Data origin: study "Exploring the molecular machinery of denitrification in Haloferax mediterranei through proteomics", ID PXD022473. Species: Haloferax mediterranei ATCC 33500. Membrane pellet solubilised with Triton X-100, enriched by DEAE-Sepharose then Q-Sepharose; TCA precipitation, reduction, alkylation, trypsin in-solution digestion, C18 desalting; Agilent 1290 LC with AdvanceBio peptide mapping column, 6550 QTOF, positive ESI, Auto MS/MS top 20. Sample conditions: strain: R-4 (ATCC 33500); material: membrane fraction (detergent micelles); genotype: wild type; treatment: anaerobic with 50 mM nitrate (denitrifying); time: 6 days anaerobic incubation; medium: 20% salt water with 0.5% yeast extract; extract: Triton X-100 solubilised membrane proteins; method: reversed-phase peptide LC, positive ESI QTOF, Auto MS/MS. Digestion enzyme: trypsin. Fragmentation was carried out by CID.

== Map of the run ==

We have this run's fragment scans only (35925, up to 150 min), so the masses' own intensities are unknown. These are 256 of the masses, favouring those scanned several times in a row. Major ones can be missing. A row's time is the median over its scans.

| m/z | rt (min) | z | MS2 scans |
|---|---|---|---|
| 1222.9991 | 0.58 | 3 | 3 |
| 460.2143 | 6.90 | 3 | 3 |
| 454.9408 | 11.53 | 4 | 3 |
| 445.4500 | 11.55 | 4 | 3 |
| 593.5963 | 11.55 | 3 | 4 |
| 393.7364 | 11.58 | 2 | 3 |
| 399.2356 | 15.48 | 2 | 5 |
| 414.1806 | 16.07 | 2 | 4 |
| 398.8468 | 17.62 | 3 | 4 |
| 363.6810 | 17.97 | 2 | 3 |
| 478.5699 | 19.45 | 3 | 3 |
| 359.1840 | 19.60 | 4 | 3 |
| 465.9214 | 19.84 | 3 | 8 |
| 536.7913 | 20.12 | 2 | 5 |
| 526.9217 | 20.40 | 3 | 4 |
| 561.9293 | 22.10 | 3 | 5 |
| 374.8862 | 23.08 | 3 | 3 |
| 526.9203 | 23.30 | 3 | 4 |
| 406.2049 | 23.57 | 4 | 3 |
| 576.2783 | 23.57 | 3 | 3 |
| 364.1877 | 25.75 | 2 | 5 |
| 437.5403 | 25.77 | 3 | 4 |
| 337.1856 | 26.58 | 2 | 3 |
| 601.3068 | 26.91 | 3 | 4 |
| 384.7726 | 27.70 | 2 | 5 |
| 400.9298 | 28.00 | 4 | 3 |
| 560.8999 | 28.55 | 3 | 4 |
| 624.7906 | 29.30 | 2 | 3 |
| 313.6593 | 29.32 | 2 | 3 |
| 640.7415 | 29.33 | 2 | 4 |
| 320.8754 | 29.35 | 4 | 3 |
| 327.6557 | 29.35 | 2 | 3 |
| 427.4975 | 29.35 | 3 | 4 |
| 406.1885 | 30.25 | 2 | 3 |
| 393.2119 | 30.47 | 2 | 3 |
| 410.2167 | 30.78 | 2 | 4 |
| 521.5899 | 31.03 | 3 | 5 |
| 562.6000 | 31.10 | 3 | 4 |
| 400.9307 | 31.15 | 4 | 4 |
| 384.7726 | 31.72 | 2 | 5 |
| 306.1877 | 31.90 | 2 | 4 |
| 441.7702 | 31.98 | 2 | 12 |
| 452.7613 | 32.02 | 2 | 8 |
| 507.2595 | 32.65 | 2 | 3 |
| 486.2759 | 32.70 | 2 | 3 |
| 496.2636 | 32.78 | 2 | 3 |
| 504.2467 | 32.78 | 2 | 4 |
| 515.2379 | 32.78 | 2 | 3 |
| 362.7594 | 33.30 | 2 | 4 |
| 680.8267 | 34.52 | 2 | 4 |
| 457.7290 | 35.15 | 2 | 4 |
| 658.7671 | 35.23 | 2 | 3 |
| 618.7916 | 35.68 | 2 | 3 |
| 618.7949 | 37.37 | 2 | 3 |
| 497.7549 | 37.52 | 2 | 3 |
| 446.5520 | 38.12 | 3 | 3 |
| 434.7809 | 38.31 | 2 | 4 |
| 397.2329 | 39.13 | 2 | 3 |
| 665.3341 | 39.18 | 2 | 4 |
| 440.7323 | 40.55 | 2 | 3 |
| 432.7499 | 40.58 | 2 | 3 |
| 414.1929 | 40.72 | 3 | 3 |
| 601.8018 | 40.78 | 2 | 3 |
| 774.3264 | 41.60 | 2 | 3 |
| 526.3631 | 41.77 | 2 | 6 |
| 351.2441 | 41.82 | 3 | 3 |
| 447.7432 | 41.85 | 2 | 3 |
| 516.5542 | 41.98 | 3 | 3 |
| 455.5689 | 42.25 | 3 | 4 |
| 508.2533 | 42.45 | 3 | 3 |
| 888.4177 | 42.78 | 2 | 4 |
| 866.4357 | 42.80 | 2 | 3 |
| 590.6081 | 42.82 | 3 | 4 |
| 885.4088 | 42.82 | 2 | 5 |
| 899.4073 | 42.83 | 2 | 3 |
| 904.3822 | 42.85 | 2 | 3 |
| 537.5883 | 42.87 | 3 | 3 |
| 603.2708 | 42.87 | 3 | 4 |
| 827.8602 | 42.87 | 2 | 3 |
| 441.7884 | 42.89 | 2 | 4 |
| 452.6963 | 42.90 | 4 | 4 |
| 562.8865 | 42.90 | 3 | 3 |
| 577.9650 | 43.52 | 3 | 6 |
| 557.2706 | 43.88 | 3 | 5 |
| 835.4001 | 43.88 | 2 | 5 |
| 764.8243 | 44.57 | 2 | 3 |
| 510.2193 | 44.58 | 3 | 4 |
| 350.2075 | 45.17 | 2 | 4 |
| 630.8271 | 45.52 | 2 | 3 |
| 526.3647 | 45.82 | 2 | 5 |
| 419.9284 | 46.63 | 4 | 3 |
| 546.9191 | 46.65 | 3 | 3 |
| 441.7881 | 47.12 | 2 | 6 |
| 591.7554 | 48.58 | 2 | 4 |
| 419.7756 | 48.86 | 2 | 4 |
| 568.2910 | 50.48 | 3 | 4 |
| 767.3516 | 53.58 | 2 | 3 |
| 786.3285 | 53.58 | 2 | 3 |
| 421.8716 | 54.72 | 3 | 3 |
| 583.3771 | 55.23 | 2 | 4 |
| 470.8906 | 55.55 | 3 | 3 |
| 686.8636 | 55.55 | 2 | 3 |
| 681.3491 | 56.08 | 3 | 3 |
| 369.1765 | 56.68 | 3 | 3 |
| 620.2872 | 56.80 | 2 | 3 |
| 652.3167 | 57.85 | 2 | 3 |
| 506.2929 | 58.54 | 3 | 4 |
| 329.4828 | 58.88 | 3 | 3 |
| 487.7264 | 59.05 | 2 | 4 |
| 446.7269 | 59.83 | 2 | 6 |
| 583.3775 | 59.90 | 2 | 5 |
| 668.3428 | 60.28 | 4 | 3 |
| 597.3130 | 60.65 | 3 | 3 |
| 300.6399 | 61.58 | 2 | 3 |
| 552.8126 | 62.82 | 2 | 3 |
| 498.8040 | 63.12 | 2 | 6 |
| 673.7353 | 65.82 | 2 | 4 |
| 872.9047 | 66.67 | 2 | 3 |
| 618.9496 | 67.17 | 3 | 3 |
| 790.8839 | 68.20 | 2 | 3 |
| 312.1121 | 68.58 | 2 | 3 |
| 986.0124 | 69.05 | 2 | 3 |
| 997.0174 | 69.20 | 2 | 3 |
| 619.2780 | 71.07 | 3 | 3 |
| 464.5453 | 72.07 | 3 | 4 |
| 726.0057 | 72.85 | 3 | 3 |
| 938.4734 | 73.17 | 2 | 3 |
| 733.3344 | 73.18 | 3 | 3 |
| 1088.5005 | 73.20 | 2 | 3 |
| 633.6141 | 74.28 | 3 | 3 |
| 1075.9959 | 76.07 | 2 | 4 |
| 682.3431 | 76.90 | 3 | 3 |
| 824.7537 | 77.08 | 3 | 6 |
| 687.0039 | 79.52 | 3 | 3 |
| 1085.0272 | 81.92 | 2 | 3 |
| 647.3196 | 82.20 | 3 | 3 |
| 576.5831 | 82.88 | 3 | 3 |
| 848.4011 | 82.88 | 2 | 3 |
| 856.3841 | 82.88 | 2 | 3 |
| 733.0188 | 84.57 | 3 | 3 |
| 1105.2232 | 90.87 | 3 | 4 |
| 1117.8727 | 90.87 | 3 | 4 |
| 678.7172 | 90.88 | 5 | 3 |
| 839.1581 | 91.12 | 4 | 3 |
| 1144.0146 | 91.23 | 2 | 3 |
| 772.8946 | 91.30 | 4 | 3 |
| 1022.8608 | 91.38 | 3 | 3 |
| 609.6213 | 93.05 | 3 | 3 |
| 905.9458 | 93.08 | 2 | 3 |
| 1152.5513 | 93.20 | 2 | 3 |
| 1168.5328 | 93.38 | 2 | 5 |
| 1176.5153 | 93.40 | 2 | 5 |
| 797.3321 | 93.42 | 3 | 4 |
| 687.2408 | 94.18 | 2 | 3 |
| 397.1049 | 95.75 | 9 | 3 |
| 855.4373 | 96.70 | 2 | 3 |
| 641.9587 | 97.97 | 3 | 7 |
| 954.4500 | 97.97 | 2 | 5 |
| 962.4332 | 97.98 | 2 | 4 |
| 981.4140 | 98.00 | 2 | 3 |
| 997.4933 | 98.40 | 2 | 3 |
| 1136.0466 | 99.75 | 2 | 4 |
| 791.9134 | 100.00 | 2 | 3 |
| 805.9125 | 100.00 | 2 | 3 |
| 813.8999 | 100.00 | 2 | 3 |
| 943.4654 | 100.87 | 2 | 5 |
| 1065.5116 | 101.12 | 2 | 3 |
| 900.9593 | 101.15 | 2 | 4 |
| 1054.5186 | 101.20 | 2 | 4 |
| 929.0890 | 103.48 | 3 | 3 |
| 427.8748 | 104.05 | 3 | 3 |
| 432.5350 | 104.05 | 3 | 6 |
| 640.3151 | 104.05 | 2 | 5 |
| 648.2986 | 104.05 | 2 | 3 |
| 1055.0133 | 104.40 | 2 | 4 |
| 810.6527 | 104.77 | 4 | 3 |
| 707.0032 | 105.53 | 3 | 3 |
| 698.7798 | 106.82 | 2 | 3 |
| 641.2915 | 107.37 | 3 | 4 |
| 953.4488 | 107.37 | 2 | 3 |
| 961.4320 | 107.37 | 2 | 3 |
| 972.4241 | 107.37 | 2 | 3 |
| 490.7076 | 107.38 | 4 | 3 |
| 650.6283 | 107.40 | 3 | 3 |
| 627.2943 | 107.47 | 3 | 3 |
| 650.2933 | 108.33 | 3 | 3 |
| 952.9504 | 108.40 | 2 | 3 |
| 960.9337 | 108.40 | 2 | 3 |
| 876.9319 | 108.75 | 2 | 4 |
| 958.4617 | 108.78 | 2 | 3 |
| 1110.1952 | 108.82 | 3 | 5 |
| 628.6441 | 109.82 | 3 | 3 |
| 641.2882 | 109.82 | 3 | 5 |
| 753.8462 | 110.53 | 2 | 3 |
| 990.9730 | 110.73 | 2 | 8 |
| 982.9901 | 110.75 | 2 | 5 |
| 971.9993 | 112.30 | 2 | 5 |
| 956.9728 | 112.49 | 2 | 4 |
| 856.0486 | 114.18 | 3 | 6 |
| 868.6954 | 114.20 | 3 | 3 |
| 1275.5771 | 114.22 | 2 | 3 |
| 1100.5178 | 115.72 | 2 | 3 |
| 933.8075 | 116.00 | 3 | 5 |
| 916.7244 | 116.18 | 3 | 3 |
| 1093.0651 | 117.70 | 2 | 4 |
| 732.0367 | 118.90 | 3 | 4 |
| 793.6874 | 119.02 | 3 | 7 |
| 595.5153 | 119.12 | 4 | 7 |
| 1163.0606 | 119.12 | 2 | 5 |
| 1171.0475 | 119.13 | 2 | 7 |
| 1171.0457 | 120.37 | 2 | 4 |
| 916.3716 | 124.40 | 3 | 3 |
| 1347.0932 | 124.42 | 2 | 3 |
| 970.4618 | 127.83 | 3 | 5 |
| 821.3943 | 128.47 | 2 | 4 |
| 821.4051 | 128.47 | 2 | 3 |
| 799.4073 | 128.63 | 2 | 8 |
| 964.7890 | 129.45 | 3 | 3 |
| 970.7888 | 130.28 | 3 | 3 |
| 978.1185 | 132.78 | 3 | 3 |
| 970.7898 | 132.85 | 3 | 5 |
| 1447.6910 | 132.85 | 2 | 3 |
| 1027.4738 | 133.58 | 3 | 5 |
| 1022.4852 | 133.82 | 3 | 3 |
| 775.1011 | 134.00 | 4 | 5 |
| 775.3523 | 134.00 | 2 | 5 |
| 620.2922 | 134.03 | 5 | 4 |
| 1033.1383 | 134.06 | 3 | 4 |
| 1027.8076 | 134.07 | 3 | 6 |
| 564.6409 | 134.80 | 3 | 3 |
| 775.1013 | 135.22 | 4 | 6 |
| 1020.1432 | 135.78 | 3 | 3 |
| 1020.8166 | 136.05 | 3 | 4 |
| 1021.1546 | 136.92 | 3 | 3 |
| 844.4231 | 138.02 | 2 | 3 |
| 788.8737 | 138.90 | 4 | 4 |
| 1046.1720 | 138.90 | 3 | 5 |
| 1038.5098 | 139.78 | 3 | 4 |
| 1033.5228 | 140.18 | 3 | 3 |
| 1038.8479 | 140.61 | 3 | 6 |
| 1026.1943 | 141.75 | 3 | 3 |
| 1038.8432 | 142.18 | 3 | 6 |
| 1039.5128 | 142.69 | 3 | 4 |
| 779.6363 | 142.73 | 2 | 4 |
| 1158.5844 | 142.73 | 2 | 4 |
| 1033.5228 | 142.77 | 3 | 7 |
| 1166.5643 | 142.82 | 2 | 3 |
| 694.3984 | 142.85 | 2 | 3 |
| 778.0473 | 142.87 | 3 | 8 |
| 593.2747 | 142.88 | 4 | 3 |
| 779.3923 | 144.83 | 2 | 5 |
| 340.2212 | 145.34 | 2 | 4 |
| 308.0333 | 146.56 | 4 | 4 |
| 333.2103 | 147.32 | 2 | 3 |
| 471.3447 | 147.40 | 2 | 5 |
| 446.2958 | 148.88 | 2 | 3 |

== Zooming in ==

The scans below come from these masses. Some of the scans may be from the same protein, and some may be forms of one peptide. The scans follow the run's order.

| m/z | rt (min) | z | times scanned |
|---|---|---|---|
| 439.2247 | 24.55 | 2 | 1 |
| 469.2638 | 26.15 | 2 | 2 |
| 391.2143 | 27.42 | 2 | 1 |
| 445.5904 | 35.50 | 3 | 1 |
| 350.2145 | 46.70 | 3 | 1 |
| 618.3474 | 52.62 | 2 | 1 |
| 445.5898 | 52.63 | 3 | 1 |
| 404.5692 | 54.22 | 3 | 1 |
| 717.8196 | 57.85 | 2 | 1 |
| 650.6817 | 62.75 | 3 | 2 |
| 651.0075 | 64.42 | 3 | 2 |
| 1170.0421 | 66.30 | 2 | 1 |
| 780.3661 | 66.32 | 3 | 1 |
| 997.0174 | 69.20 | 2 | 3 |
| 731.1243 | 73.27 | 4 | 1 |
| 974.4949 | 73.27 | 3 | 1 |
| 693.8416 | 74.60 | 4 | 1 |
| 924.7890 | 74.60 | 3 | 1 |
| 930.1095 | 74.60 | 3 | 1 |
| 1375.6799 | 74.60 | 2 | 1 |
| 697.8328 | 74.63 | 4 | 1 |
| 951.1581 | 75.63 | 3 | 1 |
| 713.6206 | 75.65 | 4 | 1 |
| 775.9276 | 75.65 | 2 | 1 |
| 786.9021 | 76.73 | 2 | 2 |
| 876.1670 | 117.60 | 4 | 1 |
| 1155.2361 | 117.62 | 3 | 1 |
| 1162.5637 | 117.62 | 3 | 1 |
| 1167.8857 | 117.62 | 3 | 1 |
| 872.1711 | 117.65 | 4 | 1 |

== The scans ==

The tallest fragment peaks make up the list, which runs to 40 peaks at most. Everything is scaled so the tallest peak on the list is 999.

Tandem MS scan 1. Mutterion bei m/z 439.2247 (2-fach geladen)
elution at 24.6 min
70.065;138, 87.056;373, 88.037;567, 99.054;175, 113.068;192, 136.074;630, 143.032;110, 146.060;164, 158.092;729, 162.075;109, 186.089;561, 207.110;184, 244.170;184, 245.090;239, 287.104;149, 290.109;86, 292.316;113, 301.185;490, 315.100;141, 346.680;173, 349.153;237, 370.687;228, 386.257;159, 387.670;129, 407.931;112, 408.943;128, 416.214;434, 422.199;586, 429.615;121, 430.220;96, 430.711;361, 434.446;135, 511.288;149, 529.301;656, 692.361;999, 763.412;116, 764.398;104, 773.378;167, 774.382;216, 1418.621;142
Annotation: [(244.17, "y2"), (301.19, "y3"), (416.21, "y4"), (529.30, "y5"), (692.36, "y6"), (346.68, "y6 2+"), (763.41, "y7"), (186.09, "b2"), (349.15, "b3"), (511.29, "y5-H2O"), (87.06, "a1"), (158.09, "a2"), (430.22, "prec-H2O 2+"), (430.71, "prec-NH3 2+"), (70.07, "immonium P"), (136.07, "immonium Y")]
What it could be:
  NAYLDGPK (near certain, 99%)
Source protein: Carbohydrate ABC transporter substrate-binding protein (HFX_2896, I3R8K6)

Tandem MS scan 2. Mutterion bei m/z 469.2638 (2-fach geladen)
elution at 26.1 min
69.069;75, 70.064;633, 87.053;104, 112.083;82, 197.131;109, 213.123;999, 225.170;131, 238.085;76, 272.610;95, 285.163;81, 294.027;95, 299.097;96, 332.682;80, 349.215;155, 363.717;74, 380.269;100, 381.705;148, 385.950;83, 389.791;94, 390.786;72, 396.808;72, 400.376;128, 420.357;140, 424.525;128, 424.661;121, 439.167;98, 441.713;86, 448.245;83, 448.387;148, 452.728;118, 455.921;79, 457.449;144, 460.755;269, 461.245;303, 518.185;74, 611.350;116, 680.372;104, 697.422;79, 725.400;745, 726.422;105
Annotation: no ion series assigned
What it could be: no reliable match

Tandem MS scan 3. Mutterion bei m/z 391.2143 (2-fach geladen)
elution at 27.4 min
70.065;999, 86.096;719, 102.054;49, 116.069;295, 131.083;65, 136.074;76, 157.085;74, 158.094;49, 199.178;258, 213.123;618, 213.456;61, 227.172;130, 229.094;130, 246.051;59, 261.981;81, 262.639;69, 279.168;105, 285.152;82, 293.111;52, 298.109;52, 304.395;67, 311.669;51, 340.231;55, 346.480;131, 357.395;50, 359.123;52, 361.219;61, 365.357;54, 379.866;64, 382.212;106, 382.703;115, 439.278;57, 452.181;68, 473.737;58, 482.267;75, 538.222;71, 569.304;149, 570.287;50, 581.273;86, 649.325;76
Annotation: [(116.07, "y1"), (213.12, "y2"), (227.17, "b2"), (569.30, "b5"), (538.22, "y5-NH3"), (649.33, "b6-NH3"), (199.18, "a2"), (382.21, "prec-H2O 2+"), (382.70, "prec-NH3 2+"), (229.09, "int(NN)"), (70.07, "immonium P"), (86.10, "immonium L/I")]
What it could be:
  ILNNNPP (likely, 75%)
Source protein: Carbohydrate ABC transporter substrate-binding protein (HFX_2896, I3R8K6), if the peptide is right

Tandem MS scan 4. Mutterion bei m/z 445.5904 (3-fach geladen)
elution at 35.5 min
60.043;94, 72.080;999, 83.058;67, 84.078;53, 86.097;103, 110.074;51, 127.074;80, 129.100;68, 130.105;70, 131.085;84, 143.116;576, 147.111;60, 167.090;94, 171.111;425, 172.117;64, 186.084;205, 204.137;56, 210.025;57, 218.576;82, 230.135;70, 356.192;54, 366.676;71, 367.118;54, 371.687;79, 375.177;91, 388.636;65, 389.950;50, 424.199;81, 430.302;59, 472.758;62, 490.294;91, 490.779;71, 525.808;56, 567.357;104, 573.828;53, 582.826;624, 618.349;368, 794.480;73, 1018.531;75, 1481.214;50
Annotation: [(147.11, "y1"), (430.30, "y4"), (567.36, "y5"), (794.48, "y7"), (490.29, "y9 2+"), (525.81, "y10 2+"), (582.83, "y12 2+"), (618.35, "y13 2+"), (171.11, "b2"), (356.19, "b5"), (143.12, "a2"), (72.08, "immonium V"), (86.10, "immonium L/I"), (110.07, "immonium H")]
What it could be:
  VAGGAGQNLHAVIK (near certain, 99%)
Source protein: Carbohydrate ABC transporter substrate-binding protein (HFX_2896, I3R8K6)

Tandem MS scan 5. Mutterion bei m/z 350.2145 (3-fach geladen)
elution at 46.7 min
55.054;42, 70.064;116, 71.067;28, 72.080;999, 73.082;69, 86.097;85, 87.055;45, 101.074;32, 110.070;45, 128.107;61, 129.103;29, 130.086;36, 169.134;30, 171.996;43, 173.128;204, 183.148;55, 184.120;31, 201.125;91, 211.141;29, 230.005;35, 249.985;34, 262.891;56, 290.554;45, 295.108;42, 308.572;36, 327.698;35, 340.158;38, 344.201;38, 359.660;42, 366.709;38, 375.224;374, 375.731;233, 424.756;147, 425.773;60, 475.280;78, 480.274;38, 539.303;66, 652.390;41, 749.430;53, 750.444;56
Annotation: [(539.30, "y4"), (652.39, "y5"), (749.43, "y6"), (375.22, "y6 2+"), (424.76, "y7 2+"), (475.28, "y8 2+"), (201.13, "b2"), (366.71, "y6-NH3 2+"), (173.13, "a2"), (183.15, "int(PL-CO)"), (211.14, "int(PL)"), (70.06, "immonium P"), (72.08, "immonium V"), (86.10, "immonium L/I"), (87.06, "immonium N"), (110.07, "immonium H"), (73.08, "immonium V M+1")]
What it could be:
  VTVPLNIHR (near certain, 98%)
Source protein: Carbohydrate ABC transporter substrate-binding protein (HFX_2896, I3R8K6)

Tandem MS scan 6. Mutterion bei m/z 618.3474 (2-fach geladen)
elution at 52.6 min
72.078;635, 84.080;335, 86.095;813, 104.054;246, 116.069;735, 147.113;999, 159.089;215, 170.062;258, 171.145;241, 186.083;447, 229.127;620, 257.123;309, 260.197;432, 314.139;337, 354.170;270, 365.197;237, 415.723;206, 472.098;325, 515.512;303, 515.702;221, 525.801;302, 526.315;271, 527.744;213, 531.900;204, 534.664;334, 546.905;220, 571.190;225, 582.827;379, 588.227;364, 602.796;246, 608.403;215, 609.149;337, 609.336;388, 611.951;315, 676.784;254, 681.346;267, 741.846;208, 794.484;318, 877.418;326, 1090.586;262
Compared with scan 4, this peptide measures about 99.07 Da lighter. Recurring here: that scan's y1, y7, y10 2+ and y12 2+. Shifted by that mass: scan 4's b5 to 257.12 (b4 here).
Annotation: [(147.11, "y1"), (260.20, "y2"), (794.48, "y7"), (525.80, "y10 2+"), (582.83, "y12 2+"), (257.12, "b4"), (877.42, "b10"), (1090.59, "y11-NH3"), (229.13, "a4"), (609.34, "prec-H2O 2+"), (72.08, "immonium V"), (84.08, "immonium K-NH3"), (86.10, "immonium L/I")]
What it could be:
  AGGAGQNLHAVIK (near certain, 99%)
Source protein: Carbohydrate ABC transporter substrate-binding protein (HFX_2896, I3R8K6)

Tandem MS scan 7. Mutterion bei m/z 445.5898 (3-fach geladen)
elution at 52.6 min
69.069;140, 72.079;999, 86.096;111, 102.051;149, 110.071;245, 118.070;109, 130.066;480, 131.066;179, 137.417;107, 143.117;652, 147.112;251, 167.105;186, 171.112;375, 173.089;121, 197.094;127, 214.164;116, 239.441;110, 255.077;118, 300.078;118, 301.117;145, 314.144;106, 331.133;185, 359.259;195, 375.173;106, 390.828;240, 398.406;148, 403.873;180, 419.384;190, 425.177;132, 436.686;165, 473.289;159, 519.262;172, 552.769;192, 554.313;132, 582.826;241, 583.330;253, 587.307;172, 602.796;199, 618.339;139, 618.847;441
Annotation: [(147.11, "y1"), (359.26, "y3"), (554.31, "y11 2+"), (582.83, "y12 2+"), (618.34, "y13 2+"), (171.11, "b2"), (143.12, "a2"), (314.14, "int(GAGQ)"), (72.08, "immonium V"), (86.10, "immonium L/I"), (110.07, "immonium H"), (583.33, "y12 2+ M+1")]
What it could be:
  VAGGAGQNLHAVIK (toss-up, 40%)
Source protein: Carbohydrate ABC transporter substrate-binding protein (HFX_2896, I3R8K6), if the peptide is right

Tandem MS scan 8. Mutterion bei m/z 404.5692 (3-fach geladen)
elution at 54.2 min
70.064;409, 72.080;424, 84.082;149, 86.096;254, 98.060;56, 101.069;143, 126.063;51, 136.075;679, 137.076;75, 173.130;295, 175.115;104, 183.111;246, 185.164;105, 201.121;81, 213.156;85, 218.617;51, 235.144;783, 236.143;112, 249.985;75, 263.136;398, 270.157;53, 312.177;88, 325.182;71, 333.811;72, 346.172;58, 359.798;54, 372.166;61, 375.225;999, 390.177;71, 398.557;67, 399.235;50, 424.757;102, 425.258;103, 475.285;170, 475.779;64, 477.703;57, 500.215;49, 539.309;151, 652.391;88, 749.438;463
Compared with scan 5, the neutral mass is about 163.06 Da heavier. Shared peaks include that scan's y4, y5, y6, y6 2+, y7 2+ and y8 2+.
Annotation: [(312.18, "y2"), (425.26, "y3"), (539.31, "y4"), (270.16, "y4 2+"), (652.39, "y5"), (749.44, "y6"), (375.23, "y6 2+"), (424.76, "y7 2+"), (475.29, "y8 2+"), (263.14, "b2"), (346.17, "b3-H2O"), (235.14, "a2"), (398.56, "prec-H2O 3+"), (173.13, "int(VT-CO)"), (183.11, "int(VT-H2O)"), (201.12, "int(VT)"), (70.06, "immonium P"), (72.08, "immonium V"), (86.10, "immonium L/I"), (136.08, "immonium Y"), (137.08, "immonium Y M+1")]
What it could be:
  YVTVPLNIHR (near certain, 99%)
Source protein: Carbohydrate ABC transporter substrate-binding protein (HFX_2896, I3R8K6)

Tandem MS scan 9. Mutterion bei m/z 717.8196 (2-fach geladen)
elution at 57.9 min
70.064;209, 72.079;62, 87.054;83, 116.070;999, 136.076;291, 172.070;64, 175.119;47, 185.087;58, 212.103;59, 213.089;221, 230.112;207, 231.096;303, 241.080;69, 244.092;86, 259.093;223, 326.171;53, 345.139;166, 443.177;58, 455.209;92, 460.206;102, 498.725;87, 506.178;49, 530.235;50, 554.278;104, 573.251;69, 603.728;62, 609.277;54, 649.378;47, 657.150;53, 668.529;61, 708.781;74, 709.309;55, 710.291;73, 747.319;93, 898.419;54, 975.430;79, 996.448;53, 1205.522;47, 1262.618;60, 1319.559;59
Annotation: [(116.07, "y1"), (230.11, "y2"), (460.21, "y4"), (259.09, "b2"), (747.32, "b6"), (975.43, "b8"), (1205.52, "b10"), (1319.56, "b11"), (212.10, "y2-H2O"), (213.09, "y2-NH3"), (443.18, "y4-NH3"), (898.42, "y8-H2O"), (996.45, "y9-NH3"), (241.08, "b2-H2O"), (231.10, "a2"), (709.31, "prec-NH3 2+"), (244.09, "int(EN)"), (326.17, "int(PDI)"), (345.14, "int(TEN)"), (554.28, "int(PDIEV)"), (70.06, "immonium P"), (72.08, "immonium V"), (87.05, "immonium N"), (136.08, "immonium Y")]
What it could be:
  EEYPDIEVTENP (likely, 80%)
Source protein: Carbohydrate ABC transporter substrate-binding protein (HFX_2896, I3R8K6), if the peptide is right

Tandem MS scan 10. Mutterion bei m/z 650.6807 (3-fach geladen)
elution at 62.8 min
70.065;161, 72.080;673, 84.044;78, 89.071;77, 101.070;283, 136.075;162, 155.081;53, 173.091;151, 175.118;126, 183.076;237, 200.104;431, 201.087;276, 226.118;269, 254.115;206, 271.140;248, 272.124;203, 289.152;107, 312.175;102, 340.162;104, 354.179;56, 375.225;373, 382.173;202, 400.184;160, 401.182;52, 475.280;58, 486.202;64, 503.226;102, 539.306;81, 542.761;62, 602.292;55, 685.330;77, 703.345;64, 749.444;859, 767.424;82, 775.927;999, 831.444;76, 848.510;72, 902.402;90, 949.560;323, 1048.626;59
Relative to scan 8, this peptide measures about 738.33 Da heavier. Recurring here: scan 8's y2, y4, y6, y6 2+ and y8 2+.
Annotation: [(175.12, "y1"), (312.18, "y2"), (539.31, "y4"), (749.44, "y6"), (375.23, "y6 2+"), (848.51, "y7"), (949.56, "y8"), (475.28, "y8 2+"), (1048.63, "y9"), (775.93, "y14 2+"), (201.09, "b2"), (272.12, "b3"), (400.18, "b4"), (902.40, "b9"), (831.44, "y15-NH3 2+"), (183.08, "b2-H2O"), (254.12, "b3-H2O"), (382.17, "b4-H2O"), (173.09, "a2"), (200.10, "int(AQ)"), (226.12, "int(QP)"), (271.14, "int(AAQ)"), (340.16, "int(PAGN)"), (354.18, "int(QPAG)"), (503.23, "int(PAGNY)"), (602.29, "int(PAGNYV)"), (70.07, "immonium P"), (72.08, "immonium V"), (84.04, "immonium E-H2O"), (101.07, "immonium Q"), (136.08, "immonium Y")]
What it could be:
  EAAQPAGNYVTVPLNIHR (near certain, 99%)
Source protein: Carbohydrate ABC transporter substrate-binding protein (HFX_2896, I3R8K6)

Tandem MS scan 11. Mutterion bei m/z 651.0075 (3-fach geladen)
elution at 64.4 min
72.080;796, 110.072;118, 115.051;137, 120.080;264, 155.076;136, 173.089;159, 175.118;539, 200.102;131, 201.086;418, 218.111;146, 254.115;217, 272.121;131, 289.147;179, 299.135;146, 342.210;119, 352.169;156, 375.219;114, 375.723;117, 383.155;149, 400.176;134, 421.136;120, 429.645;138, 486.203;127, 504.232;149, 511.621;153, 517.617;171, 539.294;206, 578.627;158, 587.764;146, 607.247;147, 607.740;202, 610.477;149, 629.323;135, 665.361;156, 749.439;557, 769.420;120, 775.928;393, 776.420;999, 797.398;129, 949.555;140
Annotation: [(175.12, "y1"), (539.29, "y4"), (749.44, "y6"), (375.22, "y6 2+"), (949.56, "y8"), (776.42, "y14 2+"), (201.09, "b2"), (272.12, "b3"), (400.18, "b4"), (254.12, "b3-H2O"), (383.16, "b4-NH3"), (173.09, "a2"), (200.10, "int(AQ)"), (72.08, "immonium V"), (110.07, "immonium H")]
What it could be:
  EAAQPAGN[Deamidated]YVTVPLNIHR (toss-up, 50%)
  EAAQ[Deamidated]PAGNYVTVPLNIHR (long shot, 30%)
The fragments leave the site open.
Source protein: Carbohydrate ABC transporter substrate-binding protein (HFX_2896, I3R8K6), if the peptide is right

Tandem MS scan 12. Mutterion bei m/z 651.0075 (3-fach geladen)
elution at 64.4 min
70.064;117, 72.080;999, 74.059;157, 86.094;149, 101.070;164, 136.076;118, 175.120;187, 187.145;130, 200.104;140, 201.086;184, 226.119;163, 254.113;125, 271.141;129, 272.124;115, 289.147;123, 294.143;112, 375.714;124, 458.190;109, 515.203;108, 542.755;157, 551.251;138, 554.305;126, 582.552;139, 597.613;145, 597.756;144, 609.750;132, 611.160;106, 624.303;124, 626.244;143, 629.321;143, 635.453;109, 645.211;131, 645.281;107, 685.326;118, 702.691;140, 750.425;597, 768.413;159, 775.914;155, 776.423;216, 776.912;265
Compared with scan 10, the neutral mass is about 0.98 Da heavier. Shared peaks include scan 10's b2, b3 and y1. Moved by the same mass, divided by the ion's charge: scan 10's y6 to 750.43, y6 2+ to 375.71, y14 2+ to 776.42.
Annotation: [(175.12, "y1"), (750.43, "y6"), (375.71, "y6 2+"), (776.42, "y14 2+"), (201.09, "b2"), (272.12, "b3"), (254.11, "b3-H2O"), (551.25, "b6-NH3"), (200.10, "int(AQ)"), (226.12, "int(QP)"), (271.14, "int(AAQ)"), (70.06, "immonium P"), (72.08, "immonium V"), (74.06, "immonium T"), (86.09, "immonium L/I"), (101.07, "immonium Q"), (136.08, "immonium Y")]
What it could be:
  EAAQPAGNYVTVPLN[Deamidated]IHR (toss-up, 55%)
Source protein: Carbohydrate ABC transporter substrate-binding protein (HFX_2896, I3R8K6), if the peptide is right

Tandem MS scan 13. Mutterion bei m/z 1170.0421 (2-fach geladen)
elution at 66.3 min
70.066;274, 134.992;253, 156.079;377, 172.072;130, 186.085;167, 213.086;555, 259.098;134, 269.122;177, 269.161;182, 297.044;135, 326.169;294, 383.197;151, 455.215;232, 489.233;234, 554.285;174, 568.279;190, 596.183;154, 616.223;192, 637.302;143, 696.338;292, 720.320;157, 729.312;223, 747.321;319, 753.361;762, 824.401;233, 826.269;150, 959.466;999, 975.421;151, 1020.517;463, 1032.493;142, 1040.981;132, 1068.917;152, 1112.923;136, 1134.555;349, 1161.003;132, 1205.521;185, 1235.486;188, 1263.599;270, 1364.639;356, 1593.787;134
Annotation: [(156.08, "y1"), (269.16, "y2"), (383.20, "y3"), (568.28, "y5"), (696.34, "y7"), (753.36, "y8"), (824.40, "y9"), (1020.52, "y11"), (1134.56, "y12"), (1263.60, "y13"), (1364.64, "y14"), (959.47, "y19 2+"), (1040.98, "y20 2+"), (747.32, "b6"), (975.42, "b8"), (1205.52, "b10"), (1032.49, "y20-NH3 2+"), (616.22, "b5-H2O"), (729.31, "b6-H2O"), (186.09, "int(GQ)"), (213.09, "int(PD)"), (326.17, "int(PDI)"), (489.23, "int(YPDI)"), (70.07, "immonium P")]
What it could be:
  EEYPDIEVTENPVAGGAGQNLH (near certain, 99%)
Source protein: Carbohydrate ABC transporter substrate-binding protein (HFX_2896, I3R8K6)

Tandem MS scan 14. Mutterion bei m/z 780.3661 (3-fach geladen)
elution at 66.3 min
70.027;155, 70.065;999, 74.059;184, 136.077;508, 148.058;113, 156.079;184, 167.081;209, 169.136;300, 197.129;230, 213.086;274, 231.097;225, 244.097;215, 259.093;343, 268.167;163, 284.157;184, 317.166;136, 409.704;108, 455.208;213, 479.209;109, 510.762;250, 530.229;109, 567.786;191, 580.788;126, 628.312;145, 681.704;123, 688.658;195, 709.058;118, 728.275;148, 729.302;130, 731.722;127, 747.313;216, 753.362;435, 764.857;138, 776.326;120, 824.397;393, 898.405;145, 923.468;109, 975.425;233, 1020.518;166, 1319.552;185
The same neutral mass as scan 13, at another charge and at about the same time. The peaks in common include that scan's b6, b8, y1, y8, y9 and y11.
Annotation: [(156.08, "y1"), (753.36, "y8"), (824.40, "y9"), (923.47, "y10"), (1020.52, "y11"), (510.76, "y11 2+"), (567.79, "y12 2+"), (259.09, "b2"), (747.31, "b6"), (975.43, "b8"), (1319.55, "b11"), (729.30, "b6-H2O"), (231.10, "a2"), (197.13, "int(PV)"), (213.09, "int(PD)"), (268.17, "int(PVA)"), (455.21, "int(PDIE)"), (70.07, "immonium P"), (74.06, "immonium T"), (136.08, "immonium Y")]
What it could be:
  EEYPDIEVTENPVAGGAGQNLH (very likely, 90%)
Source protein: Carbohydrate ABC transporter substrate-binding protein (HFX_2896, I3R8K6)

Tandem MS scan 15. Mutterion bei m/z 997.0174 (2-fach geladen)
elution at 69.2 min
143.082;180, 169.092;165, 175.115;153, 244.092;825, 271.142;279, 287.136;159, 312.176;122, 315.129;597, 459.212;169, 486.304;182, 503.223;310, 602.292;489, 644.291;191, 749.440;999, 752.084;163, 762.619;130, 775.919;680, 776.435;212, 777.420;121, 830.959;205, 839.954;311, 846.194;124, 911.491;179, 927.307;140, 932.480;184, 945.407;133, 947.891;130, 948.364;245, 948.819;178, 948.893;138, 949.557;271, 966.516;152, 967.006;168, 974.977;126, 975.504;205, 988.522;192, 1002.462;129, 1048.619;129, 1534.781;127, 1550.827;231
Annotation: [(312.18, "y2"), (749.44, "y6"), (949.56, "y8"), (1048.62, "y9"), (1550.83, "y14"), (775.92, "y14 2+"), (839.95, "y15 2+"), (244.09, "b2"), (315.13, "b3"), (945.41, "b9"), (830.96, "y15-H2O 2+"), (287.14, "a3"), (143.08, "int(AA)"), (271.14, "int(AAQ)"), (503.22, "int(PAGNY)"), (602.29, "int(PAGNYV)")]
What it could be:
  [Carbamyl]-EAAQPAGNYVTVPLNIHR (toss-up, 40%)
Source protein: Carbohydrate ABC transporter substrate-binding protein (HFX_2896, I3R8K6), if the peptide is right

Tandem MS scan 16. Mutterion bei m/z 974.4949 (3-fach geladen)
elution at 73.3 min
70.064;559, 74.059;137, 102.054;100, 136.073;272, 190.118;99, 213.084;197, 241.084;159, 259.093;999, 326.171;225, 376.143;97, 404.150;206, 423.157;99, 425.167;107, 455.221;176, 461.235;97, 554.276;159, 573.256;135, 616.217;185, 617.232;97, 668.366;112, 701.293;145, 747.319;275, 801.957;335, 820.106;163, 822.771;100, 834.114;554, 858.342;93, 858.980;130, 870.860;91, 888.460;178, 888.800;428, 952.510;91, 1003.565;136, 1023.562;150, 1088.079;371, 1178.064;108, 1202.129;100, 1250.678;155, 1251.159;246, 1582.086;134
Annotation: [(190.12, "y1"), (668.37, "y13 2+"), (801.96, "y16 2+"), (858.98, "y17 2+"), (1023.56, "y20 2+"), (1088.08, "y21 2+"), (1202.13, "y23 2+"), (1250.68, "y24 2+"), (834.11, "y24 3+"), (888.46, "y25 3+"), (259.09, "b2"), (747.32, "b6"), (241.08, "b2-H2O"), (404.15, "b3-H2O"), (616.22, "b5-H2O"), (858.34, "b7-H2O"), (102.05, "a1"), (326.17, "int(PDI)"), (70.06, "immonium P"), (74.06, "immonium T"), (136.07, "immonium Y"), (888.80, "y25 3+ M+1")]
What it could be:
  EEYPDIEVTENPVAGGAGQNLHAVIKK[Carbamyl] (long shot, 35%)
Source protein: Carbohydrate ABC transporter substrate-binding protein (HFX_2896, I3R8K6), if the peptide is right

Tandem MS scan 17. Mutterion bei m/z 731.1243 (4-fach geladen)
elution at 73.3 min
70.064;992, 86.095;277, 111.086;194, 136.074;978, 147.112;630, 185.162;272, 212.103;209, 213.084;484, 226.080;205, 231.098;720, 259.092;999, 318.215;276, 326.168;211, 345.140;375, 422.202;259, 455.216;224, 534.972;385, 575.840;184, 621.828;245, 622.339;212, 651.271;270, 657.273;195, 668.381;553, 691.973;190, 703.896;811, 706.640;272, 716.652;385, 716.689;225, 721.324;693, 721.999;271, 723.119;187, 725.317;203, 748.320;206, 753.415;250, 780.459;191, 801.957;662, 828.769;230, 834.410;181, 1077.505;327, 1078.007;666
Annotation: [(147.11, "y1"), (318.22, "y2"), (575.84, "y10 2+"), (668.38, "y13 2+"), (703.90, "y14 2+"), (801.96, "y16 2+"), (534.97, "y16 3+"), (259.09, "b2"), (231.10, "a2"), (212.10, "int(NP)"), (326.17, "int(PDI)"), (345.14, "int(TEN)"), (455.22, "int(PDIE)"), (70.06, "immonium P"), (86.10, "immonium L/I"), (136.07, "immonium Y")]
What it could be:
  EEYPDIEVTENPVAGGAGQNLHAVIK[Carbamyl]K (long shot, 35%)
  EEYPDIEVTENPVAGGAGQNLHAVIKK[Carbamyl] (long shot, 5%)
The fragments leave the site open.
Source protein: Carbohydrate ABC transporter substrate-binding protein (HFX_2896, I3R8K6), if the peptide is right

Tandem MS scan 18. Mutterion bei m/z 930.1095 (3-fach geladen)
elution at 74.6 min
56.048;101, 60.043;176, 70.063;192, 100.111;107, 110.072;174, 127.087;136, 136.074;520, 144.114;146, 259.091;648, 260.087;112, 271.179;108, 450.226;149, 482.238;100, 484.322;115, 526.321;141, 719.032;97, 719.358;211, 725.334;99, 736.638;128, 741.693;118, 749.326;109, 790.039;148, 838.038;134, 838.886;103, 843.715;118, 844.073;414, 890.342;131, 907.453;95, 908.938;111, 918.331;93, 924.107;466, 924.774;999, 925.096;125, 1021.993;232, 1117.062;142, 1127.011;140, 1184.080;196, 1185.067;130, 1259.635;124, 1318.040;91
Annotation: [(907.45, "y18 2+"), (1184.08, "y23 2+"), (259.09, "b2"), (924.11, "prec-H2O 3+"), (70.06, "immonium P"), (110.07, "immonium H"), (136.07, "immonium Y")]
What it could be:
  EEYPDIEVTENPVAGGAGQNLHAVIK plus a calcium ion in place of two protons (+37.947 Da), site not determined (toss-up, 40%)
Source protein: Carbohydrate ABC transporter substrate-binding protein (HFX_2896, I3R8K6), if the peptide is right

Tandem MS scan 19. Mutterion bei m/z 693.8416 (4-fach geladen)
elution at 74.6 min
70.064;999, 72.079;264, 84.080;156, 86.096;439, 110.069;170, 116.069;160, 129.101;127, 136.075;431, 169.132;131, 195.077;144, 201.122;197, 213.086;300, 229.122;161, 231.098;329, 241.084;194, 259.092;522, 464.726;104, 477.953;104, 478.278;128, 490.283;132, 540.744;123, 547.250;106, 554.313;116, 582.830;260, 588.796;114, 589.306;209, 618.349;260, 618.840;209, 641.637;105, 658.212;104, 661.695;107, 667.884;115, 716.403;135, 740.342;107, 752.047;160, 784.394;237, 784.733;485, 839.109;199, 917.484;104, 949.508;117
Annotation: [(490.28, "y9 2+"), (554.31, "y11 2+"), (582.83, "y12 2+"), (618.35, "y13 2+"), (667.88, "y14 2+"), (716.40, "y15 2+"), (752.05, "y22 3+"), (784.39, "y23 3+"), (259.09, "b2"), (129.10, "y1-H2O"), (241.08, "b2-H2O"), (231.10, "a2"), (201.12, "int(VT)"), (213.09, "int(PD)"), (70.06, "immonium P"), (72.08, "immonium V"), (84.08, "immonium K-NH3"), (86.10, "immonium L/I"), (110.07, "immonium H"), (136.08, "immonium Y"), (784.73, "y23 3+ M+1")]
What it could be:
  EEYPDIEVTENPVAGGAGQNLHAVIK plus a sodium ion in place of a proton (+21.982 Da), site not determined (toss-up, 40%)
Source protein: Carbohydrate ABC transporter substrate-binding protein (HFX_2896, I3R8K6), if the peptide is right

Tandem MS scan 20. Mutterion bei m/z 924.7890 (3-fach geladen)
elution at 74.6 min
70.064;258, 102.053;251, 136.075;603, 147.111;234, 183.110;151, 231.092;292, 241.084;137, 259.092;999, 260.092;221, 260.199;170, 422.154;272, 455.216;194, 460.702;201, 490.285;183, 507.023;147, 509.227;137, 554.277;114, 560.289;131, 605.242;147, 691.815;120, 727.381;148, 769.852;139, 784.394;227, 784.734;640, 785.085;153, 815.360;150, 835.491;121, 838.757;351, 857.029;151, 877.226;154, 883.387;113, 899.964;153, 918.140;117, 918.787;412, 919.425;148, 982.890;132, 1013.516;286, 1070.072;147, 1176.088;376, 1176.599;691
Annotation: [(147.11, "y1"), (260.20, "y2"), (490.29, "y9 2+"), (1013.52, "y20 2+"), (1070.07, "y21 2+"), (1176.09, "y23 2+"), (838.76, "y24 3+"), (259.09, "b2"), (422.15, "b3"), (241.08, "b2-H2O"), (102.05, "a1"), (918.79, "prec-H2O 3+"), (554.28, "int(PDIEV)"), (70.06, "immonium P"), (136.08, "immonium Y"), (1176.60, "y23 2+ M+1")]
What it could be:
  EEYPDIEVTENPVAGGAGQNLHAVIK with a sodium ion in place of a proton (+21.982 Da); the site is not settled (toss-up, 40%)
Source protein: Carbohydrate ABC transporter substrate-binding protein (HFX_2896, I3R8K6), if the peptide is right

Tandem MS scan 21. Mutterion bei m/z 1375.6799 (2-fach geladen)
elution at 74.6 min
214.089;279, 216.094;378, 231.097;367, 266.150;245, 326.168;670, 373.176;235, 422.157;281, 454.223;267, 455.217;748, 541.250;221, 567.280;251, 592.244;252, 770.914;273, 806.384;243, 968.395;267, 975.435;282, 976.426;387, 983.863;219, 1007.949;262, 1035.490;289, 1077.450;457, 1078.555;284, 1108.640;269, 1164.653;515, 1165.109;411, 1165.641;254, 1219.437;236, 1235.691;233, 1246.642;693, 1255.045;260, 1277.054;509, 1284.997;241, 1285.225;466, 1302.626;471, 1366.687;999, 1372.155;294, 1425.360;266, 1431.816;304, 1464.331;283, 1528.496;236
Relative to scan 14, the neutral mass is about 411.27 Da heavier. The peaks in common include scan 14's b8. Shifted by that mass: scan 14's y8 to 1164.65 (y12 here), y9 to 1235.69 (y13 here), y11 to 1431.82 (y15 here).
Annotation: [(1164.65, "y12"), (1235.69, "y13"), (1431.82, "y15"), (1165.11, "y23 2+"), (1246.64, "y24 2+"), (422.16, "b3"), (975.44, "b8"), (1302.63, "b25 2+"), (231.10, "a2"), (1366.69, "prec-H2O 2+"), (455.22, "int(PDIE)")]
What it could be:
  EEYPDIEVTENPVAGGAGQNLHAVIK (very likely, 90%)
Source protein: Carbohydrate ABC transporter substrate-binding protein (HFX_2896, I3R8K6)

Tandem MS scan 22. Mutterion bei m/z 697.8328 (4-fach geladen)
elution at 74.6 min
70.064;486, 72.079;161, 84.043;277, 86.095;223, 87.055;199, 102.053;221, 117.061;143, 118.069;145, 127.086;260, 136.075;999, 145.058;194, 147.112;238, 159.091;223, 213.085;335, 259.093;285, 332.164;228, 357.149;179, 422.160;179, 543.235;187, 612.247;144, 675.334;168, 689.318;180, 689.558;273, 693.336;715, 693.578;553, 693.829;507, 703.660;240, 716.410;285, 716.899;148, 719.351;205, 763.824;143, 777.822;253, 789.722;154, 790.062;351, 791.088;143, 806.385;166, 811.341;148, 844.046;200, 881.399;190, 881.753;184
Annotation: no ion series assigned
What it could be: not identified

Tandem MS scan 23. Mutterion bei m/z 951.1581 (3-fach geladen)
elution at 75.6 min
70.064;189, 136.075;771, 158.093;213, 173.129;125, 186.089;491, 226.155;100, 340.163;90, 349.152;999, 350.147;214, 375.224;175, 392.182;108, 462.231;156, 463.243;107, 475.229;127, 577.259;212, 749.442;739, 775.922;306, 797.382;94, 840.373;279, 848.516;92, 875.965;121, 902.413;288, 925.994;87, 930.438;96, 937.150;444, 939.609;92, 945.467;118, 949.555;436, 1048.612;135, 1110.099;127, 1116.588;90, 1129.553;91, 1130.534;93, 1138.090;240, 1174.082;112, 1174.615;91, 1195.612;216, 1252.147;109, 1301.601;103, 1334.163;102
Annotation: no ion series assigned
What it could be: unidentified

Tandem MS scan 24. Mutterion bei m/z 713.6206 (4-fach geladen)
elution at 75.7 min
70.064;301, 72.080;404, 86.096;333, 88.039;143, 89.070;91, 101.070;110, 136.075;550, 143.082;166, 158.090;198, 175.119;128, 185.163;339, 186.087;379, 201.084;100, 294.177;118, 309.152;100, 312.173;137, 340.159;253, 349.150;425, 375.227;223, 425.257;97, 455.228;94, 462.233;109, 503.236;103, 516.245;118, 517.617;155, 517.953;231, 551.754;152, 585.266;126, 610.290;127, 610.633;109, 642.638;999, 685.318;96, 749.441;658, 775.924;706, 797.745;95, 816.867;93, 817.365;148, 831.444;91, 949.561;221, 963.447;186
Annotation: [(175.12, "y1"), (312.17, "y2"), (425.26, "y3"), (749.44, "y6"), (375.23, "y6 2+"), (949.56, "y8"), (775.92, "y14 2+"), (517.62, "y14 3+"), (186.09, "b2"), (349.15, "b3"), (462.23, "b4"), (516.25, "b9 2+"), (551.75, "b10 2+"), (831.44, "y15-NH3 2+"), (158.09, "a2"), (143.08, "int(AA)"), (340.16, "int(PAGN)"), (455.23, "int(GPK[Carbamyl]E)"), (70.06, "immonium P"), (72.08, "immonium V"), (86.10, "immonium L/I"), (88.04, "immonium D"), (101.07, "immonium Q"), (136.08, "immonium Y"), (517.95, "y14 3+ M+1")]
What it could be:
  NAYLDGPK[Carbamyl]EAAQPAGNYVTVPLNIHR (long shot, 35%)
Source protein: Carbohydrate ABC transporter substrate-binding protein (HFX_2896, I3R8K6), if the peptide is right

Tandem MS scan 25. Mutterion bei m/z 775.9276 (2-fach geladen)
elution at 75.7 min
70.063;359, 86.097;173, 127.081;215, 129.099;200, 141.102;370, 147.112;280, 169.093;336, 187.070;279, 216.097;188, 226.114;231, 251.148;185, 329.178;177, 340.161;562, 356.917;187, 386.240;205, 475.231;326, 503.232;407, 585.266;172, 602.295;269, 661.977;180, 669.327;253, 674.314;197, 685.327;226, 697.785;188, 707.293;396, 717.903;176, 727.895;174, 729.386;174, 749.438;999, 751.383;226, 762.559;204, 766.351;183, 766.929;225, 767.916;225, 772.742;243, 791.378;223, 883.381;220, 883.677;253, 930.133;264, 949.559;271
Compared with scan 10, the neutral mass is about 399.18 Da lighter. Shared peaks include scan 10's y6 and y8. Moved by the same mass: scan 10's b9 to 503.23 (b5 here).
Annotation: [(749.44, "y6"), (949.56, "y8"), (226.11, "b3"), (340.16, "b4"), (503.23, "b5"), (602.30, "b6"), (585.27, "b6-NH3"), (685.33, "b7-H2O"), (141.10, "a2"), (475.23, "a5"), (766.93, "prec-H2O 2+"), (251.15, "int(IH)"), (70.06, "immonium P"), (86.10, "immonium L/I")]
What it could be:
  PAGNYVTVPLNIHR (toss-up, 60%)
Source protein: Carbohydrate ABC transporter substrate-binding protein (HFX_2896, I3R8K6), if the peptide is right

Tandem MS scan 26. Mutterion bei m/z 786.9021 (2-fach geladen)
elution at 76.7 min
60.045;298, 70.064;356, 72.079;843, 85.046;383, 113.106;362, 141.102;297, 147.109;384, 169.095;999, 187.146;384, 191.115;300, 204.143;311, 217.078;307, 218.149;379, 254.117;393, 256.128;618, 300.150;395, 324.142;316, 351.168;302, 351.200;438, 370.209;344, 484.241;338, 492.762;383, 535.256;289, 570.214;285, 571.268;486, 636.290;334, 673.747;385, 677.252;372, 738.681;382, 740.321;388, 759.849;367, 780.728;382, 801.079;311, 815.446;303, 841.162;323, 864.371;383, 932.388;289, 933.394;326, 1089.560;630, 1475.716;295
Annotation: [(218.15, "y2"), (535.26, "y5"), (1089.56, "y11"), (1475.72, "y15"), (169.10, "b2"), (256.13, "b3"), (484.24, "b5"), (571.27, "b6"), (492.76, "y10-H2O 2+"), (351.20, "b4-H2O"), (141.10, "a2"), (60.05, "immonium S"), (70.06, "immonium P"), (72.08, "immonium V")]
What it could be:
  PASIDSPSALVDAMAK (very likely, 85%)
Source protein: Carbohydrate ABC transporter substrate-binding protein (HFX_2896, I3R8K6)

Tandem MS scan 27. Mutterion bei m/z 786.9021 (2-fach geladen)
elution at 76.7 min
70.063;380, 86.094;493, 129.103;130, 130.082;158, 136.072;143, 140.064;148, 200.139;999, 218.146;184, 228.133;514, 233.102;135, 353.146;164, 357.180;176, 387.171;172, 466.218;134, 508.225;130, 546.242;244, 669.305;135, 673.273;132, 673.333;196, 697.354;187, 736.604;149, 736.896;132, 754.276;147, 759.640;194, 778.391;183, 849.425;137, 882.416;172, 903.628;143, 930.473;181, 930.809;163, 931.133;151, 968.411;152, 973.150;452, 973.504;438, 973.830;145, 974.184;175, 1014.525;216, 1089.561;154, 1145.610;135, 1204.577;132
Annotation: [(218.15, "y2"), (1089.56, "y11"), (1204.58, "y12"), (129.10, "y1-H2O"), (200.14, "y2-H2O"), (228.13, "a3"), (778.39, "prec-NH3 2+"), (70.06, "immonium P"), (86.09, "immonium L/I")]
What it could be:
  PASIDSPSALVDAMAK (toss-up, 55%)
Source protein: Carbohydrate ABC transporter substrate-binding protein (HFX_2896, I3R8K6), if the peptide is right

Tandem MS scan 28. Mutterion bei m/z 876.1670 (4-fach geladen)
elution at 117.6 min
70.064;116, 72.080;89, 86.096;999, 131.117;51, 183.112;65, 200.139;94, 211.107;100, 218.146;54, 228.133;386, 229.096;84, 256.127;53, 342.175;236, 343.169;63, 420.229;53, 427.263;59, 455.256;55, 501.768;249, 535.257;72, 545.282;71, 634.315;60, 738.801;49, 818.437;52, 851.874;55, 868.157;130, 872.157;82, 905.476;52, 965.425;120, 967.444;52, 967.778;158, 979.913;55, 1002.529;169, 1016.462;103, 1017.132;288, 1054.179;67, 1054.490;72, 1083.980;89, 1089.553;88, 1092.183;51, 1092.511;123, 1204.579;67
Annotation: [(420.23, "y4"), (535.26, "y5"), (634.32, "y6"), (818.44, "y8"), (905.48, "y9"), (1002.53, "y10"), (501.77, "y10 2+"), (1089.55, "y11"), (545.28, "y11 2+"), (1204.58, "y12"), (228.13, "b2"), (342.18, "b3"), (455.26, "b4"), (211.11, "b2-NH3"), (200.14, "a2"), (427.26, "a4"), (256.13, "int(PAS)"), (70.06, "immonium P"), (72.08, "immonium V"), (86.10, "immonium L/I")]
What it could be:
  LNNLFYNVEVVEDAGVDPASIDSPSALVDAMAK, carrying a calcium ion in place of two protons (+37.947 Da) at an undetermined site (toss-up, 40%)
Source protein: Carbohydrate ABC transporter substrate-binding protein (HFX_2896, I3R8K6), if the peptide is right

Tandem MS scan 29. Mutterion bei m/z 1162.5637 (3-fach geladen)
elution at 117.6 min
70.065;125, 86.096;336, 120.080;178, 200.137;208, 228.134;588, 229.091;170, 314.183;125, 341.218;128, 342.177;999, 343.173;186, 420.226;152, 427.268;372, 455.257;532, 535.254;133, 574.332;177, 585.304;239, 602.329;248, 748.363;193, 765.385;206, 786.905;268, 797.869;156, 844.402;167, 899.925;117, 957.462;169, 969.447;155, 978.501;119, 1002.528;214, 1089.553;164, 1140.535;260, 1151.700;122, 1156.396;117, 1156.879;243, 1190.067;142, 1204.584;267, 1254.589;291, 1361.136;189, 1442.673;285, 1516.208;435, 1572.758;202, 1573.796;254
Annotation: [(420.23, "y4"), (535.25, "y5"), (1002.53, "y10"), (1089.55, "y11"), (1204.58, "y12"), (786.91, "y16 2+"), (844.40, "y17 2+"), (1140.54, "y23 2+"), (1190.07, "y24 2+"), (1254.59, "y25 2+"), (1361.14, "y27 2+"), (1442.67, "y28 2+"), (1516.21, "y29 2+"), (1572.76, "y30 2+"), (228.13, "b2"), (342.18, "b3"), (455.26, "b4"), (602.33, "b5"), (765.39, "b6"), (978.50, "b8"), (585.30, "b5-NH3"), (748.36, "b6-NH3"), (200.14, "a2"), (314.18, "a3"), (427.27, "a4"), (574.33, "a5"), (1156.88, "prec-NH3 3+"), (229.09, "int(NN)"), (70.07, "immonium P"), (86.10, "immonium L/I"), (120.08, "immonium F")]
What it could be:
  LNNLFYNVEVVEDAGVDPASIDSPSALVDAMAK and a sodium ion in place of a proton (+21.982 Da), position not fixed by the fragments (toss-up, 40%)
Source protein: Carbohydrate ABC transporter substrate-binding protein (HFX_2896, I3R8K6), if the peptide is right

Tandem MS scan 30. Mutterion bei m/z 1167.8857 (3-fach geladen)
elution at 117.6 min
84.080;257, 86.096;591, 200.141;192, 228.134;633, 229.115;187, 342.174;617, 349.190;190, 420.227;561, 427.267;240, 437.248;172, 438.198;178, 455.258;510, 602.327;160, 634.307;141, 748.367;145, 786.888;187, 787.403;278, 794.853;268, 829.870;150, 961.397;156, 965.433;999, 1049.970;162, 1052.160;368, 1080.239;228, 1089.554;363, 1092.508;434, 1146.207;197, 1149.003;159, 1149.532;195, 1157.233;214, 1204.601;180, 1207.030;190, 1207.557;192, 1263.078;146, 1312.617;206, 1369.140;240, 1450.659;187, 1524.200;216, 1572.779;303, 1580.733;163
Annotation: [(349.19, "y3"), (420.23, "y4"), (1089.55, "y11"), (1204.60, "y12"), (1572.78, "y16"), (786.89, "y16 2+"), (1369.14, "y27 2+"), (1450.66, "y28 2+"), (1524.20, "y29 2+"), (1580.73, "y30 2+"), (228.13, "b2"), (342.17, "b3"), (455.26, "b4"), (602.33, "b5"), (437.25, "b4-H2O"), (748.37, "b6-NH3"), (200.14, "a2"), (427.27, "a4"), (229.12, "int(VE)"), (84.08, "immonium K-NH3"), (86.10, "immonium L/I")]
What it could be:
  LNNLFYNVEVVEDAGVDPASIDSPSALVDAMAK with a calcium ion in place of two protons (+37.947 Da) (unlocalised) (toss-up, 40%)
Source protein: Carbohydrate ABC transporter substrate-binding protein (HFX_2896, I3R8K6), if the peptide is right

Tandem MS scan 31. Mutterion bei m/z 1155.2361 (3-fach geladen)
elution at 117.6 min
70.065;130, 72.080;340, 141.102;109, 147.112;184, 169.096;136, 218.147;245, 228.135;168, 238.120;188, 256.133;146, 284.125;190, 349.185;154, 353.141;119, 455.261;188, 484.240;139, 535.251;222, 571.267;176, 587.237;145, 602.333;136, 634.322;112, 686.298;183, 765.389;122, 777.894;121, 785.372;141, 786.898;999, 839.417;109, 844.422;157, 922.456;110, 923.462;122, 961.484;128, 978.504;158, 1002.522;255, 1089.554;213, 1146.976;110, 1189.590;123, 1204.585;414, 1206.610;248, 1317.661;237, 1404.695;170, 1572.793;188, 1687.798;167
Against scan 26, the neutral mass is about 1890.90 Da heavier. Shared peaks include that scan's y2, y5 and y11.
Annotation: [(147.11, "y1"), (218.15, "y2"), (349.19, "y3"), (535.25, "y5"), (634.32, "y6"), (1002.52, "y10"), (1089.55, "y11"), (1204.59, "y12"), (1317.66, "y13"), (1404.70, "y14"), (1572.79, "y16"), (786.90, "y16 2+"), (1687.80, "y17"), (844.42, "y17 2+"), (922.46, "y19 2+"), (228.14, "b2"), (455.26, "b4"), (602.33, "b5"), (765.39, "b6"), (978.50, "b8"), (1206.61, "b10"), (777.89, "y16-H2O 2+"), (961.48, "b8-NH3"), (1189.59, "b10-NH3"), (141.10, "int(PA-CO)"), (169.10, "int(PA)"), (284.13, "int(DPA)"), (484.24, "int(PASID)"), (571.27, "int(PASIDS)"), (70.07, "immonium P"), (72.08, "immonium V")]
What it could be:
  LNNLFYNVEVVEDAGVDPASIDSPSALVDAMAK (near certain, 99%)
Source protein: Carbohydrate ABC transporter substrate-binding protein (HFX_2896, I3R8K6)

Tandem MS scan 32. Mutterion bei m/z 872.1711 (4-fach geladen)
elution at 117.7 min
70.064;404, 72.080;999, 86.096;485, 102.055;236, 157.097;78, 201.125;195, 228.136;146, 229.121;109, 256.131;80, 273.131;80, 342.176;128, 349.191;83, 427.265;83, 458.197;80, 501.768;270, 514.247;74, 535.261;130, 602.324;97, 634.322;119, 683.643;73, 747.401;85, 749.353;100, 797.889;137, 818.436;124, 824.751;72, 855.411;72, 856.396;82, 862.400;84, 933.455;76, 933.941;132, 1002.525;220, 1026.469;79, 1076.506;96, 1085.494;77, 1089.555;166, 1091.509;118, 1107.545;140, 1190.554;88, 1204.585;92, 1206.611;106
Relative to scan 31, this peptide measures about 21.97 Da heavier. Shared peaks include that scan's b2, b5, b10, y3, y5, y6, y10 and y11. Moved by the same mass, divided by the ion's charge: scan 31's y16 2+ to 797.89, y17 2+ to 855.41, y19 2+ to 933.46.
Annotation: [(349.19, "y3"), (535.26, "y5"), (634.32, "y6"), (747.40, "y7"), (818.44, "y8"), (1002.53, "y10"), (501.77, "y10 2+"), (1089.56, "y11"), (749.35, "y15 2+"), (797.89, "y16 2+"), (855.41, "y17 2+"), (933.46, "y19 2+"), (1026.47, "y21 2+"), (228.14, "b2"), (342.18, "b3"), (602.32, "b5"), (1107.55, "b9"), (1206.61, "b10"), (201.13, "y2-NH3"), (862.40, "b7-NH3"), (157.10, "int(GV)"), (256.13, "int(PAS)"), (70.06, "immonium P"), (72.08, "immonium V"), (86.10, "immonium L/I"), (102.06, "immonium E")]
What it could be:
  LNNLFYNVEVVEDAGVDPASIDSPSALVDAMAK with a sodium ion in place of a proton (+21.982 Da); the site is not settled (very likely, 90%)
Source protein: Carbohydrate ABC transporter substrate-binding protein (HFX_2896, I3R8K6)

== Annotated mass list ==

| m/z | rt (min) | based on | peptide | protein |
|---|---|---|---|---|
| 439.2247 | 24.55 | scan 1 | NAYLDGPK | Carbohydrate ABC transporter substrate-binding protein (I3R8K6) |
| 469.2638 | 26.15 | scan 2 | unassigned | - |
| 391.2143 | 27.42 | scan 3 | ILNNNPP (uncertain) | Carbohydrate ABC transporter substrate-binding protein (I3R8K6), if the peptide is right |
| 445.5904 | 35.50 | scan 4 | VAGGAGQNLHAVIK | Carbohydrate ABC transporter substrate-binding protein (I3R8K6) |
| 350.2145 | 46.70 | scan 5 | VTVPLNIHR | Carbohydrate ABC transporter substrate-binding protein (I3R8K6) |
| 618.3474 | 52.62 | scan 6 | AGGAGQNLHAVIK | Carbohydrate ABC transporter substrate-binding protein (I3R8K6) |
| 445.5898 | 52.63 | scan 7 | VAGGAGQNLHAVIK (only a guess) | Carbohydrate ABC transporter substrate-binding protein (I3R8K6), if the peptide is right |
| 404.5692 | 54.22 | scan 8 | YVTVPLNIHR | Carbohydrate ABC transporter substrate-binding protein (I3R8K6) |
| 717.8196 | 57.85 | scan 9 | EEYPDIEVTENP (uncertain) | Carbohydrate ABC transporter substrate-binding protein (I3R8K6), if the peptide is right |
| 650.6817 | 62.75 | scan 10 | EAAQPAGNYVTVPLNIHR | Carbohydrate ABC transporter substrate-binding protein (I3R8K6) |
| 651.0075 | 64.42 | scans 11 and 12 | EAAQPAGNYVTVPLN[Deamidated]IHR (uncertain) | Carbohydrate ABC transporter substrate-binding protein (I3R8K6), if the peptide is right |
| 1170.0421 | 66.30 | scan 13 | EEYPDIEVTENPVAGGAGQNLH | Carbohydrate ABC transporter substrate-binding protein (I3R8K6) |
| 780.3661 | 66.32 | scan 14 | EEYPDIEVTENPVAGGAGQNLH | Carbohydrate ABC transporter substrate-binding protein (I3R8K6) |
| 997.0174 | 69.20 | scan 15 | [Carbamyl]-EAAQPAGNYVTVPLNIHR (only a guess) | Carbohydrate ABC transporter substrate-binding protein (I3R8K6), if the peptide is right |
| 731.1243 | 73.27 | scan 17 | EEYPDIEVTENPVAGGAGQNLHAVIK[Carbamyl]K (only a guess) | Carbohydrate ABC transporter substrate-binding protein (I3R8K6), if the peptide is right |
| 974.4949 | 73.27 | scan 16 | EEYPDIEVTENPVAGGAGQNLHAVIKK[Carbamyl] (only a guess) | Carbohydrate ABC transporter substrate-binding protein (I3R8K6), if the peptide is right |
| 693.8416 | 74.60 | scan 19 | EEYPDIEVTENPVAGGAGQNLHAVIK + a sodium ion in place of a proton (+21.982 Da) (site open) (only a guess) | Carbohydrate ABC transporter substrate-binding protein (I3R8K6), if the peptide is right |
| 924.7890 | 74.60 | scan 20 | EEYPDIEVTENPVAGGAGQNLHAVIK + a sodium ion in place of a proton (+21.982 Da) (site open) (only a guess) | Carbohydrate ABC transporter substrate-binding protein (I3R8K6), if the peptide is right |
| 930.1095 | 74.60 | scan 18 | EEYPDIEVTENPVAGGAGQNLHAVIK with a calcium ion in place of two protons (+37.947 Da) (unlocalised) (only a guess) | Carbohydrate ABC transporter substrate-binding protein (I3R8K6), if the peptide is right |
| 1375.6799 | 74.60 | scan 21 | EEYPDIEVTENPVAGGAGQNLHAVIK | Carbohydrate ABC transporter substrate-binding protein (I3R8K6) |
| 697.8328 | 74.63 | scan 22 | unassigned | - |
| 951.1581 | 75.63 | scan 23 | unassigned | - |
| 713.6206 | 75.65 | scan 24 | NAYLDGPK[Carbamyl]EAAQPAGNYVTVPLNIHR (only a guess) | Carbohydrate ABC transporter substrate-binding protein (I3R8K6), if the peptide is right |
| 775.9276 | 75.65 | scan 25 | PAGNYVTVPLNIHR (uncertain) | Carbohydrate ABC transporter substrate-binding protein (I3R8K6), if the peptide is right |
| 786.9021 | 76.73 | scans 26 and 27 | PASIDSPSALVDAMAK | Carbohydrate ABC transporter substrate-binding protein (I3R8K6) |
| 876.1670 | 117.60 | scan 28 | LNNLFYNVEVVEDAGVDPASIDSPSALVDAMAK + a calcium ion in place of two protons (+37.947 Da) (site open) (only a guess) | Carbohydrate ABC transporter substrate-binding protein (I3R8K6), if the peptide is right |
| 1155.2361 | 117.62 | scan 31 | LNNLFYNVEVVEDAGVDPASIDSPSALVDAMAK | Carbohydrate ABC transporter substrate-binding protein (I3R8K6) |
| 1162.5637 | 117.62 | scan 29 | LNNLFYNVEVVEDAGVDPASIDSPSALVDAMAK plus a sodium ion in place of a proton (+21.982 Da), site not determined (only a guess) | Carbohydrate ABC transporter substrate-binding protein (I3R8K6), if the peptide is right |
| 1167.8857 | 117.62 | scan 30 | LNNLFYNVEVVEDAGVDPASIDSPSALVDAMAK with a calcium ion in place of two protons (+37.947 Da) (unlocalised) (only a guess) | Carbohydrate ABC transporter substrate-binding protein (I3R8K6), if the peptide is right |
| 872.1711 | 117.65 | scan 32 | LNNLFYNVEVVEDAGVDPASIDSPSALVDAMAK and a sodium ion in place of a proton (+21.982 Da), position not fixed by the fragments | Carbohydrate ABC transporter substrate-binding protein (I3R8K6) |

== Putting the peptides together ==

- Scans 1, 4, 5, 6, 8, 10, 13, 14, 21, 26, 31 and 32: 10 peptides of Carbohydrate ABC transporter substrate-binding protein (HFX_2896, I3R8K6). These scans cover residues 91-116 and 160-218 of its 454 residues. Scans 3, 7, 9, 11, 12, 15, 16, 17, 18, 19, 20, 24, 25, 27, 28, 29 and 30 may belong here too.